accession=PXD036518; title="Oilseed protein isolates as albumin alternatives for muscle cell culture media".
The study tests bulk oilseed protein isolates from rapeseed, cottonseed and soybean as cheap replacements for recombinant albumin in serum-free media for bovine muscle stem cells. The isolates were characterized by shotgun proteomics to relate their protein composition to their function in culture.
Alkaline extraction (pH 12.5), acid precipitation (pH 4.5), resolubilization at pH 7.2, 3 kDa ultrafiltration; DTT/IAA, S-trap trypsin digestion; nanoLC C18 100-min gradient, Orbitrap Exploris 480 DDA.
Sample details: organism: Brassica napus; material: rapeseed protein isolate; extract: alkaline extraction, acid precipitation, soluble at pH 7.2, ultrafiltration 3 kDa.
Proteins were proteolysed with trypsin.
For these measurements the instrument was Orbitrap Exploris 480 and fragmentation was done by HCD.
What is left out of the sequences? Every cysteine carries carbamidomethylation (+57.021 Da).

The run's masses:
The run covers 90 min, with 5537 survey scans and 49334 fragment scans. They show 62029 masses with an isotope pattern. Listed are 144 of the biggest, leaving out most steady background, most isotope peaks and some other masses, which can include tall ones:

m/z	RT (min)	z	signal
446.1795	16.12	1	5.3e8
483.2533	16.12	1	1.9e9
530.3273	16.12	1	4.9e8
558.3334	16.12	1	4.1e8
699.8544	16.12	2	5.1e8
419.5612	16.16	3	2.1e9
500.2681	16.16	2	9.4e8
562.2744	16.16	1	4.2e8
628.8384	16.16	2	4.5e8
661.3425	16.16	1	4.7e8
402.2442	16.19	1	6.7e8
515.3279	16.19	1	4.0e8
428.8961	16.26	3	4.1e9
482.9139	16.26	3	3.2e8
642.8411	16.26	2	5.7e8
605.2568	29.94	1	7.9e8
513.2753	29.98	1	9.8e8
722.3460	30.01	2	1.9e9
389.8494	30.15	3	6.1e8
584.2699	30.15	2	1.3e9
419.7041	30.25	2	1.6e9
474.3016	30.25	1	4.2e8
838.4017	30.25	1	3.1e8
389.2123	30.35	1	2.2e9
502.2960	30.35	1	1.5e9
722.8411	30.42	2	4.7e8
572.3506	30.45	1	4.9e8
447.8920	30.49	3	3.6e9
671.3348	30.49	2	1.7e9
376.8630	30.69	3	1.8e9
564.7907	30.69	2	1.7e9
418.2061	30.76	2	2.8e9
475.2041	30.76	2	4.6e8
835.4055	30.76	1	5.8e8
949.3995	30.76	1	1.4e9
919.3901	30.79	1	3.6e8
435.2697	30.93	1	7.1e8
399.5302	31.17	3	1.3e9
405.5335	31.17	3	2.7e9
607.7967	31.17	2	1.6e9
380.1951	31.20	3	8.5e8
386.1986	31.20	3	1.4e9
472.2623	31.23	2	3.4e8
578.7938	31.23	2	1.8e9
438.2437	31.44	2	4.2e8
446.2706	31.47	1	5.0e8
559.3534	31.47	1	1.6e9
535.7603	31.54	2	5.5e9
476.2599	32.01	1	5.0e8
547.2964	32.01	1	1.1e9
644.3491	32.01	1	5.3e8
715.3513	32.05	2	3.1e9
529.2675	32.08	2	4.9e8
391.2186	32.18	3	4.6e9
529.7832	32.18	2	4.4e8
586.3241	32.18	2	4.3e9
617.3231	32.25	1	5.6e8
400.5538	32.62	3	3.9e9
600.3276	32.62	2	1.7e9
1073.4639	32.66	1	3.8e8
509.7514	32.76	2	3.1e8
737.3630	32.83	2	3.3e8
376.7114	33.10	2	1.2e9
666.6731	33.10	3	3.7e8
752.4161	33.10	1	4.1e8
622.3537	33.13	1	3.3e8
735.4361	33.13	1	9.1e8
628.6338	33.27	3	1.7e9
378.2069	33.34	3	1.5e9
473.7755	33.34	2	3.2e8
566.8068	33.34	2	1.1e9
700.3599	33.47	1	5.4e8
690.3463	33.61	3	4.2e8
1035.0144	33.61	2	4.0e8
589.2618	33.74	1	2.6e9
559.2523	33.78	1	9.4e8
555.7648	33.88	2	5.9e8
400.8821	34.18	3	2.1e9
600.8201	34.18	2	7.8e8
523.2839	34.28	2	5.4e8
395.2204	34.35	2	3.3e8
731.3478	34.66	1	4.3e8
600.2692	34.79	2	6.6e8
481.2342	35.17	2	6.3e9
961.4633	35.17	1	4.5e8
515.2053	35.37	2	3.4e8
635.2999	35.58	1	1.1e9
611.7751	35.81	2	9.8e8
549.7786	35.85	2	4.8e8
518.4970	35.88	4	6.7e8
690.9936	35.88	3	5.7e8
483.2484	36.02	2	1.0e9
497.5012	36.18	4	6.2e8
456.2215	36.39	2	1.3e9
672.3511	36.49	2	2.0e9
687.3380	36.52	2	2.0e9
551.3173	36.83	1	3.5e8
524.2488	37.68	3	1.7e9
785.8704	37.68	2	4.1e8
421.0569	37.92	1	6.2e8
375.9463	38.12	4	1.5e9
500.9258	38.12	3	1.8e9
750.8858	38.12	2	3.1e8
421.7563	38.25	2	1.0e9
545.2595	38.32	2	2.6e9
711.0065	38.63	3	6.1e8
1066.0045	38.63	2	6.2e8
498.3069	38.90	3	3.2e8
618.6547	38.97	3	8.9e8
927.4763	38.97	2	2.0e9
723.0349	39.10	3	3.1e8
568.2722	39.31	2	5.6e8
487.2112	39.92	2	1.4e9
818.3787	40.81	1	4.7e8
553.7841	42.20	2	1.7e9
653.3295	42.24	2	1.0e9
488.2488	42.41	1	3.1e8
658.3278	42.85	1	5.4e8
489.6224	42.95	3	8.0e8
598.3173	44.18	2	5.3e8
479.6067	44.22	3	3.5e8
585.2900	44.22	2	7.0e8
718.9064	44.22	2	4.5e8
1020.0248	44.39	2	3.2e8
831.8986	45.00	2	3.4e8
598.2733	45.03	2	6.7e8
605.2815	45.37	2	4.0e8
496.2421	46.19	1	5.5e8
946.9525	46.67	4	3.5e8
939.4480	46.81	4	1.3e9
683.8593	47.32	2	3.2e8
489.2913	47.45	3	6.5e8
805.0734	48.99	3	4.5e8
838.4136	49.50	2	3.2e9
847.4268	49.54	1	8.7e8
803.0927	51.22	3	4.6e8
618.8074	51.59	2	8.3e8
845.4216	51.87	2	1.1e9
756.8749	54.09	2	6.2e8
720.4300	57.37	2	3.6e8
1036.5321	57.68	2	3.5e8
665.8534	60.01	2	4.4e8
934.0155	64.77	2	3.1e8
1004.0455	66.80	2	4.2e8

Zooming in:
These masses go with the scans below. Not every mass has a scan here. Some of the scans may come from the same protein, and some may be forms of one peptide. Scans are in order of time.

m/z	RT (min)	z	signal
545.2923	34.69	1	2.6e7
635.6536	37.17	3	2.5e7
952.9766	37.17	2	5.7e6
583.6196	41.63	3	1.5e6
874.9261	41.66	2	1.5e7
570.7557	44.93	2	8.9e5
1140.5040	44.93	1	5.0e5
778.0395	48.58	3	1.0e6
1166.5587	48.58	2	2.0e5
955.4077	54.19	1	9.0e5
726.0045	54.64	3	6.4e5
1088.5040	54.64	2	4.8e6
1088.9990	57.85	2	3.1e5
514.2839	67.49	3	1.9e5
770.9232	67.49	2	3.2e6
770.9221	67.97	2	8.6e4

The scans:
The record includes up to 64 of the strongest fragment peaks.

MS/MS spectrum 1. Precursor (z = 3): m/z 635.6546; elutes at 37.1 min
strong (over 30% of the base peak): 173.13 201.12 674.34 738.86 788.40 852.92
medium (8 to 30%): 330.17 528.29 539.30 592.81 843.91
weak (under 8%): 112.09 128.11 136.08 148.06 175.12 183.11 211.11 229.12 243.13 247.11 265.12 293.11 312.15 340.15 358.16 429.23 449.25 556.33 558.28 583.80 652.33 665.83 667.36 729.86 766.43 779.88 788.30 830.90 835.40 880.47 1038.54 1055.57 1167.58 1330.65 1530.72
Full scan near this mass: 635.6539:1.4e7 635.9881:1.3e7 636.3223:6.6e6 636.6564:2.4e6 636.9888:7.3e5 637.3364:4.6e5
Peak labels: 112.09: R-NH3 immonium, 136.08: Y immonium, 173.13: a2, 175.12: y1, 183.11: b2-H2O, 201.12: b2, 211.11: EV-H2O internal, 229.12: EV internal, 243.13: IE internal, 265.12: EY-CO internal, 293.11: EY internal, 312.15: b3-H2O, 330.17: b3, 340.15: EVE-H2O internal, 358.16: EVE internal, 429.23: b4, 449.25: y7++, 528.29: y9++, 539.30: y4-NH3, 556.33: y4, 558.28: b5, 583.80: y10-H2O++, 592.81: y10++, 665.83: y11-NH3++, 667.36: y5-NH3, 674.34: y11++, 729.86: y12-H2O++, 738.86: y12++, 766.43: y6-NH3, 779.88: y13-NH3++, 788.40: y13++, 843.91: y14-H2O++, 852.92: y14++, 880.47: y7-NH3, 1038.54: y9-NH3, 1055.57: y9, 1167.58: y10-NH3, 1330.65: y11-NH3
Best match: SIEVEYEGTNVQPQRR [99%]

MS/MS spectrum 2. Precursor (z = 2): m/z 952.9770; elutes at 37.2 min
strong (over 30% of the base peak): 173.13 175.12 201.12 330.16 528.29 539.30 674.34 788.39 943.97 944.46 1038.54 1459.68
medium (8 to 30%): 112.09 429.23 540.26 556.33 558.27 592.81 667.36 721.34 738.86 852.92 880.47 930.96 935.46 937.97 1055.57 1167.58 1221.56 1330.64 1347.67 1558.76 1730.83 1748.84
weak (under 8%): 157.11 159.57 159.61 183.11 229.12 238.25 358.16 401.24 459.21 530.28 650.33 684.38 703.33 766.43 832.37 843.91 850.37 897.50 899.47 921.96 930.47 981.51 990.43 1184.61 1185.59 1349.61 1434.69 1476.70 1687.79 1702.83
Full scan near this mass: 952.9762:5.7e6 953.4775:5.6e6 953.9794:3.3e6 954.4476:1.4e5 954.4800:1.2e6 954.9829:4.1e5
The same neutral mass as scan 1, at another charge and at about the same time. Recurring here: scan 1's y4, y9, y9++, y10++, y11++, y12++, y13++ and y14++.
Peak labels: 112.09: R-NH3 immonium, 157.11: y1-H2O, 173.13: a2, 175.12: y1, 183.11: b2-H2O, 201.12: b2, 229.12: EV internal, 330.16: b3, 358.16: EVE internal, 401.24: a4, 429.23: b4, 528.29: y9++, 530.28: a5, 539.30: y4-NH3, 540.26: b5-H2O, 556.33: y4, 558.27: b5, 592.81: y10++, 667.36: y5-NH3, 674.34: y11++, 684.38: y5, 703.33: b6-H2O, 721.34: b6, 738.86: y12++, 766.43: y6-NH3, 788.39: y13++, 832.37: b7-H2O, 843.91: y14-H2O++, 852.92: y14++, 880.47: y7-NH3, 897.50: y7, 943.97: prec-H2O++, 944.46: prec-NH3++, 990.43: b9-H2O, 1038.54: y9-NH3, 1055.57: y9, 1167.58: y10-NH3, 1184.61: y10, 1221.56: b11, 1330.64: y11-NH3, 1347.67: y11, 1349.61: b12, 1459.68: y12-NH3, 1476.70: y12, 1558.76: y13-NH3, 1687.79: y14-NH3, 1702.83: a15, 1730.83: b15
Best match: SIEVEYEGTNVQPQRR [99%]

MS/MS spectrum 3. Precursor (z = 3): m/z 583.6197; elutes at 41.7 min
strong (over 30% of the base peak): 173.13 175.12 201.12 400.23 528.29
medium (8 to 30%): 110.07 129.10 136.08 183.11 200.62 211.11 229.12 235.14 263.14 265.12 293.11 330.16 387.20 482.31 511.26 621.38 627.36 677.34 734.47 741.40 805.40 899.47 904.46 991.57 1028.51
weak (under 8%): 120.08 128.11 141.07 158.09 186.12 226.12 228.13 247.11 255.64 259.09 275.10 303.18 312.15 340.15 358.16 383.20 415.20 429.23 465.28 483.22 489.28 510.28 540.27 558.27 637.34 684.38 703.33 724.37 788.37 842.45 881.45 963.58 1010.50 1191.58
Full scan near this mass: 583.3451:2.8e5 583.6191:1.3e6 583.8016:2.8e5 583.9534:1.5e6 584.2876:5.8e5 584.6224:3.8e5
Against scan 2, the neutral mass is about 156.10 Da lighter. The peaks in common include that scan's b2, b3, b4, b5 and y1. Shifted by that mass: that scan's y4 to 400.23 (y3 here), y5 to 528.29 (y4 here), y7 to 741.40 (y6 here), y9 to 899.47 (y8 here), y10 to 1028.51 (y9 here).
Peak labels: 136.08: Y immonium, 158.09: y1-NH3, 173.13: a2, 175.12: y1, 183.11: b2-H2O, 200.62: y3++, 201.12: b2, 211.11: EV-H2O internal, 226.12: QP internal, 228.13: VQ internal, 229.12: EV internal, 265.12: EY-CO internal, 275.10: EY-H2O internal, 293.11: EY internal, 303.18: y2, 312.15: b3-H2O, 330.16: b3, 340.15: EVE-H2O internal, 358.16: EVE internal, 383.20: y3-NH3, 400.23: y3, 429.23: b4, 510.28: y4-H2O, 511.26: y4-NH3, 528.29: y4, 540.27: b5-H2O, 558.27: b5, 627.36: y5, 703.33: b6-H2O, 724.37: y6-NH3, 741.40: y6, 842.45: y7, 881.45: y8-H2O, 899.47: y8, 1010.50: y9-H2O, 1028.51: y9, 1191.58: y10
Best match: SIEVEYEGTNVQPQR [99%]

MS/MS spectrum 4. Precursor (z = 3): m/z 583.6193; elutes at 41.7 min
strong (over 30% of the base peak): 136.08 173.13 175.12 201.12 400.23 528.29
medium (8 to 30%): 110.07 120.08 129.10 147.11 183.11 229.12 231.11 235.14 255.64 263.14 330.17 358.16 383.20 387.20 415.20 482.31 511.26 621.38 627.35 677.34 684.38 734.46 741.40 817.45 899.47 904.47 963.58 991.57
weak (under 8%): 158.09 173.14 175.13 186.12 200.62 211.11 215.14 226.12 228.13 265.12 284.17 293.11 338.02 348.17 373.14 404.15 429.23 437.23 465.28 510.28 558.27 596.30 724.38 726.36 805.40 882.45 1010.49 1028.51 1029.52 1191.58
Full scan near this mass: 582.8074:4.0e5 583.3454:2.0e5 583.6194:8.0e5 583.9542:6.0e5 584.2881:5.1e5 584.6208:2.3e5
The same precursor as scan 3 and at about the same time. The peaks in common include that scan's y3, y3++, y4, y5, y6, y8, y9 and y10.
Peak labels: 136.08: Y immonium, 158.09: y1-NH3, 173.13: a2, 175.12: y1, 183.11: b2-H2O, 200.62: y3++, 201.12: b2, 211.11: EV-H2O internal, 226.12: QP internal, 228.13: VQ internal, 229.12: EV internal, 265.12: EY-CO internal, 293.11: EY internal, 330.17: b3, 358.16: EVE internal, 383.20: y3-NH3, 400.23: y3, 429.23: b4, 510.28: y4-H2O, 511.26: y4-NH3, 528.29: y4, 558.27: b5, 627.35: y5, 724.38: y6-NH3, 741.40: y6, 899.47: y8, 1010.49: y9-H2O, 1028.51: y9, 1029.52: y9 isotope, 1191.58: y10
Best match: SIEVEYEGTNVQPQR [99%]

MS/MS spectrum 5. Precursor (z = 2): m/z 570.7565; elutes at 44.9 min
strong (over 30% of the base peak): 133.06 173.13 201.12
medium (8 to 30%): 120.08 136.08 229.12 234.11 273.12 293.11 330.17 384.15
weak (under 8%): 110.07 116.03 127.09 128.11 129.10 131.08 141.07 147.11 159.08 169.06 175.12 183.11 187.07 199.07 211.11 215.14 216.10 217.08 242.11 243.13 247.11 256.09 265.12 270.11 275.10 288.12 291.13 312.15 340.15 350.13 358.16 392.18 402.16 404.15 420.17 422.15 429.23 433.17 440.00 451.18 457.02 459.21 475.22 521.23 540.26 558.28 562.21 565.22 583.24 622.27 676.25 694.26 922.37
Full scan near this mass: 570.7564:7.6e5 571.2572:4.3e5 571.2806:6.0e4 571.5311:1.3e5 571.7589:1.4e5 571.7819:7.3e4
Against scan 4, the neutral mass is about 608.34 Da lighter. The peaks in common include scan 4's b2, b3, b4 and b5. Shifted by that mass: scan 4's y6 to 133.06 (y1 here), y8 to 291.13 (y3 here), y9 to 420.17 (y4 here), y10 to 583.24 (y5 here).
Peak labels: 116.03: y1-NH3, 131.08: GT-CO internal, 133.06: y1, 136.08: Y immonium, 141.07: GT-H2O internal, 159.08: GT internal, 169.06: EG-H2O internal, 173.13: a2, 183.11: b2-H2O, 187.07: EG internal, 201.12: b2, 211.11: EV-H2O internal, 215.14: IE-CO internal, 216.10: y2-H2O, 217.08: y2-NH3, 229.12: EV internal, 234.11: y2, 243.13: IE internal, 265.12: EY-CO internal, 270.11: EGT-H2O internal, 273.12: y3-H2O, 275.10: EY-H2O internal, 288.12: EGT internal, 291.13: y3, 293.11: EY internal, 312.15: b3-H2O, 330.17: b3, 340.15: EVE-H2O internal, 350.13: YEG internal, 358.16: EVE internal, 392.18: VEY internal, 402.16: y4-H2O, 404.15: EYE-H2O internal, 420.17: y4, 422.15: EYE internal, 429.23: b4, 451.18: YEGT internal, 521.23: EVEY internal, 540.26: b5-H2O, 558.28: b5, 565.22: y5-H2O, 583.24: y5, 694.26: y6-H2O, 922.37: y8-H2O
Best match: SIEVEYEGTN [99%]

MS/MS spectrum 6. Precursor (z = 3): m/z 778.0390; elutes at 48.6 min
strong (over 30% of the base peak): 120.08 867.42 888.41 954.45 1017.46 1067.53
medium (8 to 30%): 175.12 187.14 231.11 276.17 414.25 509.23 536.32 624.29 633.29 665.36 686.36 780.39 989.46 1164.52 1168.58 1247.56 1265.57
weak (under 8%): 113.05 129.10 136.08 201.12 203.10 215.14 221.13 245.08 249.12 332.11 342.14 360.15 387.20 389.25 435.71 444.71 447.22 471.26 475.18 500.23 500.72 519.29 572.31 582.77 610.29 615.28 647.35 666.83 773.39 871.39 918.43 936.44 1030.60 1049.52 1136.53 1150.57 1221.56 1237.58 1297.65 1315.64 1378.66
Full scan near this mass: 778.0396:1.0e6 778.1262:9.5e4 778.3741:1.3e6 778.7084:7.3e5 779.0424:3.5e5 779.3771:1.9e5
Peak labels: 120.08: F immonium, 175.12: y1, 187.14: TL-CO internal, 201.12: TV internal, 215.14: TL internal, 221.13: FT-CO internal, 231.11: FT-H2O internal, 245.08: DE internal, 249.12: FT internal, 276.17: y2, 332.11: SDE internal, 360.15: GTNS internal, 387.20: b8++, 389.25: y3, 414.25: b4, 435.71: b9-H2O++, 444.71: b9++, 471.26: b5, 500.23: b10-H2O++, 500.72: b10-NH3++, 509.23: b10++, 519.29: y4-NH3, 536.32: y4, 572.31: b6, 582.77: b11++, 624.29: b12-H2O++, 633.29: b12++, 647.35: y5-H2O, 665.36: y5, 686.36: b7, 773.39: b8, 780.39: y6, 867.42: y7, 871.39: b9-NH3, 888.41: b9, 936.44: y8-H2O, 954.45: y8, 989.46: a10, 1017.46: b10, 1049.52: y9-H2O, 1067.53: y9, 1136.53: a11, 1150.57: y10-H2O, 1164.52: b11, 1168.58: y10, 1237.58: a12, 1247.56: b12-H2O, 1265.57: b12, 1297.65: y11-H2O, 1315.64: y11, 1378.66: b13
Best match: RGTVGTNSDEFTLSSDEFITR [99%]

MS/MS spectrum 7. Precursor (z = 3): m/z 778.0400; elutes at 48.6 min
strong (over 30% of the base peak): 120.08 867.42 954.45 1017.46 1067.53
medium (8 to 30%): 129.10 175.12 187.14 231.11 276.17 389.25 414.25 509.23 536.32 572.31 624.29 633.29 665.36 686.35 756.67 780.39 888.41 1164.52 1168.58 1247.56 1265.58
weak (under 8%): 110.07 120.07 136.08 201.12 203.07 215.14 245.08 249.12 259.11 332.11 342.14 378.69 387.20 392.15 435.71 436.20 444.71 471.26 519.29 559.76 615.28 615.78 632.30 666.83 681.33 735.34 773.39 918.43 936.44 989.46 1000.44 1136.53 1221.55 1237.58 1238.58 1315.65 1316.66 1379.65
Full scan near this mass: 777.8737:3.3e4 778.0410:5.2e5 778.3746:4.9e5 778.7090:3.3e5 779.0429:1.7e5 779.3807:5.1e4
Same precursor as scan 6 and at about the same time. Recurring here: scan 6's y4, y5, y6, y7, y8, y9, y10 and y11.
Peak labels: 120.08: F immonium, 175.12: y1, 187.14: TL-CO internal, 201.12: TV internal, 203.07: SD internal, 215.14: TL internal, 231.11: FT-H2O internal, 245.08: DE internal, 249.12: FT internal, 276.17: y2, 332.11: SDE internal, 387.20: b8++, 389.25: y3, 392.15: DEF internal, 414.25: b4, 435.71: b9-H2O++, 436.20: b9-NH3++, 444.71: b9++, 471.26: b5, 509.23: b10++, 519.29: y4-NH3, 536.32: y4, 572.31: b6, 624.29: b12-H2O++, 633.29: b12++, 665.36: y5, 686.35: b7, 773.39: b8, 780.39: y6, 867.42: y7, 888.41: b9, 936.44: y8-H2O, 954.45: y8, 989.46: a10, 1017.46: b10, 1067.53: y9, 1136.53: a11, 1164.52: b11, 1168.58: y10, 1237.58: a12, 1238.58: a12 isotope, 1247.56: b12-H2O, 1265.58: b12, 1315.65: y11, 1316.66: y11 isotope
Best match: RGTVGTNSDEFTLSSDEFITR [99%]

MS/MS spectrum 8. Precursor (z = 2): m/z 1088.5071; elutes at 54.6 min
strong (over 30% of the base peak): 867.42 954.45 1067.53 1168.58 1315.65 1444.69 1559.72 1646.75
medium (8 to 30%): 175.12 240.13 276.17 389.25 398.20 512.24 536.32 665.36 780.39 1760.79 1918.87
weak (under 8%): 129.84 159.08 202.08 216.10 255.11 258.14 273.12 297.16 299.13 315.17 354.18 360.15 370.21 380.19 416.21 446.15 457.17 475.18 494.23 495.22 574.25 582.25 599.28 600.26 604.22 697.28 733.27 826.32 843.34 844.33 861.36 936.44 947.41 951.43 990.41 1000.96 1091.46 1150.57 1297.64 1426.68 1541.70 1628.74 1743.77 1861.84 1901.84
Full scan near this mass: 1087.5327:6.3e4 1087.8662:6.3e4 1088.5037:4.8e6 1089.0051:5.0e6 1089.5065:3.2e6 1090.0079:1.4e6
Relative to scan 6, the neutral mass is about 156.10 Da lighter. Recurring here: scan 6's y4, y5, y6, y7, y8, y9, y10 and y11. Moved by the same mass: that scan's b4 to 258.14 (b3 here), b5 to 315.17 (b4 here), b6 to 416.21 (b5 here), b10 to 861.36 (b9 here).
Peak labels: 159.08: b2, 175.12: y1, 202.08: NS internal, 216.10: TN internal, 240.13: b3-H2O, 255.11: GTN-H2O internal, 258.14: b3, 273.12: GTN internal, 276.17: y2, 297.16: b4-H2O, 315.17: b4, 360.15: GTNS internal, 389.25: y3, 398.20: b5-H2O, 416.21: b5, 446.15: NSDE internal, 512.24: b6-H2O, 536.32: y4, 599.28: b7-H2O, 600.26: b7-NH3, 665.36: y5, 780.39: y6, 843.34: b9-H2O, 844.33: b9-NH3, 861.36: b9, 867.42: y7, 936.44: y8-H2O, 951.43: y17-NH3++, 954.45: y8, 990.41: b10-H2O, 1000.96: y18-NH3++, 1067.53: y9, 1091.46: b11-H2O, 1150.57: y10-H2O, 1168.58: y10, 1297.64: y11-H2O, 1315.65: y11, 1426.68: y12-H2O, 1444.69: y12, 1541.70: y13-H2O, 1559.72: y13, 1628.74: y14-H2O, 1646.75: y14, 1743.77: y15-NH3, 1760.79: y15, 1861.84: y16, 1901.84: y17-NH3, 1918.87: y17
Best match: GTVGTNSDEFTLSSDEFITR [99%]

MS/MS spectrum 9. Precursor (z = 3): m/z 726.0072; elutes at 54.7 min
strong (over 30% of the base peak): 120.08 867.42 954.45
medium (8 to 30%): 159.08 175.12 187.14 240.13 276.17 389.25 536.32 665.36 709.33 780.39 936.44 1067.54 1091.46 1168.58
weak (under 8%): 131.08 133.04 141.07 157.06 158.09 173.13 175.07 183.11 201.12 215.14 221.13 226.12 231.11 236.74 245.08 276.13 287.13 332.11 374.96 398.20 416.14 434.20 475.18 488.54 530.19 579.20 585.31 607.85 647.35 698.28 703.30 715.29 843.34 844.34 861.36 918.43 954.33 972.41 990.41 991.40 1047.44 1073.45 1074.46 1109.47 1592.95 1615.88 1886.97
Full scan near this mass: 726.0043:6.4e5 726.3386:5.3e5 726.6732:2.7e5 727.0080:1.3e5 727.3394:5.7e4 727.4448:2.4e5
Same neutral mass as scan 8, in a different charge state and at about the same time. Shared peaks include that scan's y3, y4, y5, y6, y7, y8, y9 and y10.
Peak labels: 120.08: F immonium, 131.08: a2, 141.07: b2-H2O, 157.06: SS-H2O internal, 158.09: y1-NH3, 159.08: b2, 173.13: TV-CO internal, 175.07: SS internal, 175.12: y1, 183.11: TV-H2O internal, 187.14: TL-CO internal, 201.12: TV internal, 215.14: TL internal, 240.13: b3-H2O, 245.08: DE internal, 276.17: y2, 332.11: SDE internal, 389.25: y3, 398.20: b5-H2O, 536.32: y4, 647.35: y5-H2O, 665.36: y5, 715.29: b8-NH3, 780.39: y6, 843.34: b9-H2O, 861.36: b9, 867.42: y7, 936.44: y8-H2O, 954.45: y8, 990.41: b10-H2O, 991.40: b10-NH3, 1067.54: y9, 1091.46: b11-H2O, 1109.47: b11, 1168.58: y10
Best match: GTVGTNSDEFTLSSDEFITR [99%]

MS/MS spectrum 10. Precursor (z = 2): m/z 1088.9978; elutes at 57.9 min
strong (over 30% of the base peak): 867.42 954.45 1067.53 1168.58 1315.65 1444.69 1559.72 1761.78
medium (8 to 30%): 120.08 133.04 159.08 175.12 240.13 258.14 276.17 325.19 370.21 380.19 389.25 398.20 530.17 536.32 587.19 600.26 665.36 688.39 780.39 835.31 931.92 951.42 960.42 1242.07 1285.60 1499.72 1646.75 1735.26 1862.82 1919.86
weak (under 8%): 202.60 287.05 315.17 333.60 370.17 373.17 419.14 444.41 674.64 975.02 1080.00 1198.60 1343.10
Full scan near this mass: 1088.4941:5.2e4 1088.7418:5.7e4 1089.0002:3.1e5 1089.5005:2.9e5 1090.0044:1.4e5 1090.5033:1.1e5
Relative to scan 9, the neutral mass is about 0.98 Da heavier. Shared peaks include that scan's y3, y4, y5, y6, y7, y8, y9 and y10.
Peak labels: 120.08: F immonium, 159.08: b2, 175.12: y1, 240.13: b3-H2O, 258.14: b3, 276.17: y2, 315.17: b4, 373.17: VGTN[+0.9840] internal, 389.25: y3, 398.20: b5-H2O, 419.14: TN[+0.9840]SD internal, 536.32: y4, 600.26: b7-H2O, 665.36: y5, 780.39: y6, 867.42: y7, 931.92: y16++, 951.42: y17-H2O++, 954.45: y8, 960.42: y17++, 1067.53: y9, 1080.00: prec-H2O++, 1168.58: y10, 1315.65: y11, 1444.69: y12, 1559.72: y13, 1646.75: y14, 1761.78: y15, 1862.82: y16, 1919.86: y17
Best match: GTVGTN[+0.9840]SDEFTLSSDEFITR [99%]

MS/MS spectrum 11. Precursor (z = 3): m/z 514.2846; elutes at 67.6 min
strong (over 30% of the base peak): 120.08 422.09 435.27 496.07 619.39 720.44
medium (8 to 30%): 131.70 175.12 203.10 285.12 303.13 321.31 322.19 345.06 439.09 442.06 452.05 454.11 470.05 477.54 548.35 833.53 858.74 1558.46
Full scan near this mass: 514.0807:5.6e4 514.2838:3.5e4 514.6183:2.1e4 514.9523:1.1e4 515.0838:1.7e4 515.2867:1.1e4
Peak labels: 120.08: F immonium, 175.12: y1, 203.10: b2, 322.19: y2, 435.27: y3, 548.35: y4, 619.39: y5, 720.44: y6, 833.53: y7
Best match: TTFSGDVITALLFR [99%]

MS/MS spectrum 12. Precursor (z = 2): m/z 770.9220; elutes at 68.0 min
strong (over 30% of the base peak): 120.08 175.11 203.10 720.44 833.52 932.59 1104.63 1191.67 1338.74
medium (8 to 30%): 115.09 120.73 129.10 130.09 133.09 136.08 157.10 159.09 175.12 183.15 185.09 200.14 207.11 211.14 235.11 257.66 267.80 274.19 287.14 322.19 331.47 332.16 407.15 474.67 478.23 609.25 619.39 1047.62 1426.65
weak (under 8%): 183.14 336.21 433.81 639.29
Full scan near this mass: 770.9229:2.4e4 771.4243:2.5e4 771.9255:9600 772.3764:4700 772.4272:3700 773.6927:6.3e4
The same neutral mass as scan 11, at another charge and at about the same time. Shared peaks include scan 11's b2, y1, y2, y5, y6 and y7.
Peak labels: 120.08: F immonium, 175.11: a2, 175.12: y1, 185.09: b2-H2O, 203.10: b2, 207.11: FS-CO internal, 235.11: FS internal, 322.19: y2, 332.16: b3-H2O, 407.15: FSGD internal, 609.25: b6, 619.39: y5, 720.44: y6, 833.52: y7, 932.59: y8, 1047.62: y9, 1104.63: y10, 1191.67: y11, 1338.74: y12
Best match: TTFSGDVITALLFR [99%]

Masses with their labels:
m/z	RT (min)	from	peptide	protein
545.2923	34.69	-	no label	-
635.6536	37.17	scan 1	SIEVEYEGTNVQPQRR	Jacalin-type lectin domain-containing protein (A0ABQ7YZ06)
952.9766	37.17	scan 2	SIEVEYEGTNVQPQRR	Jacalin-type lectin domain-containing protein (A0ABQ7YZ06)
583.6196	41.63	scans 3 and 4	SIEVEYEGTNVQPQR	Jacalin-type lectin domain-containing protein (A0ABQ7YZ06)
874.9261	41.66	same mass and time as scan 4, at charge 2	SIEVEYEGTNVQPQR	Jacalin-type lectin domain-containing protein (A0ABQ7YZ06)
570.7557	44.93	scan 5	SIEVEYEGTN	Jacalin-type lectin domain-containing protein (A0ABQ7YZ06)
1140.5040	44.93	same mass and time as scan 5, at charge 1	SIEVEYEGTN	Jacalin-type lectin domain-containing protein (A0ABQ7YZ06)
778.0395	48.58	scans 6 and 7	RGTVGTNSDEFTLSSDEFITR	Jacalin-type lectin domain-containing protein (A0ABQ7YZ06)
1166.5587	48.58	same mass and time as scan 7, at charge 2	RGTVGTNSDEFTLSSDEFITR	Jacalin-type lectin domain-containing protein (A0ABQ7YZ06)
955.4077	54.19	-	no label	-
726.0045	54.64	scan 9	GTVGTNSDEFTLSSDEFITR	Jacalin-type lectin domain-containing protein (A0ABQ7YZ06)
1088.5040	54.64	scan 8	GTVGTNSDEFTLSSDEFITR	Jacalin-type lectin domain-containing protein (A0ABQ7YZ06)
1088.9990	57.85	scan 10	GTVGTN[+0.9840]SDEFTLSSDEFITR	Jacalin-type lectin domain-containing protein (A0ABQ7YZ06)
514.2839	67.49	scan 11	TTFSGDVITALLFR	Jacalin-type lectin domain-containing protein (A0ABQ7YZ06)
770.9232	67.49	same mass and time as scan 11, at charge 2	TTFSGDVITALLFR	Jacalin-type lectin domain-containing protein (A0ABQ7YZ06)
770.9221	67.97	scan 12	TTFSGDVITALLFR	Jacalin-type lectin domain-containing protein (A0ABQ7YZ06)

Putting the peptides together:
- Scans 1, 2, 3, 4, 5, 6, 7, 8, 9, 10, 11 and 12: 6 peptides of Jacalin-type lectin domain-containing protein (HID58_070512, A0ABQ7YZ06). These scans cover residues 24-59 and 66-79 of its 956 residues.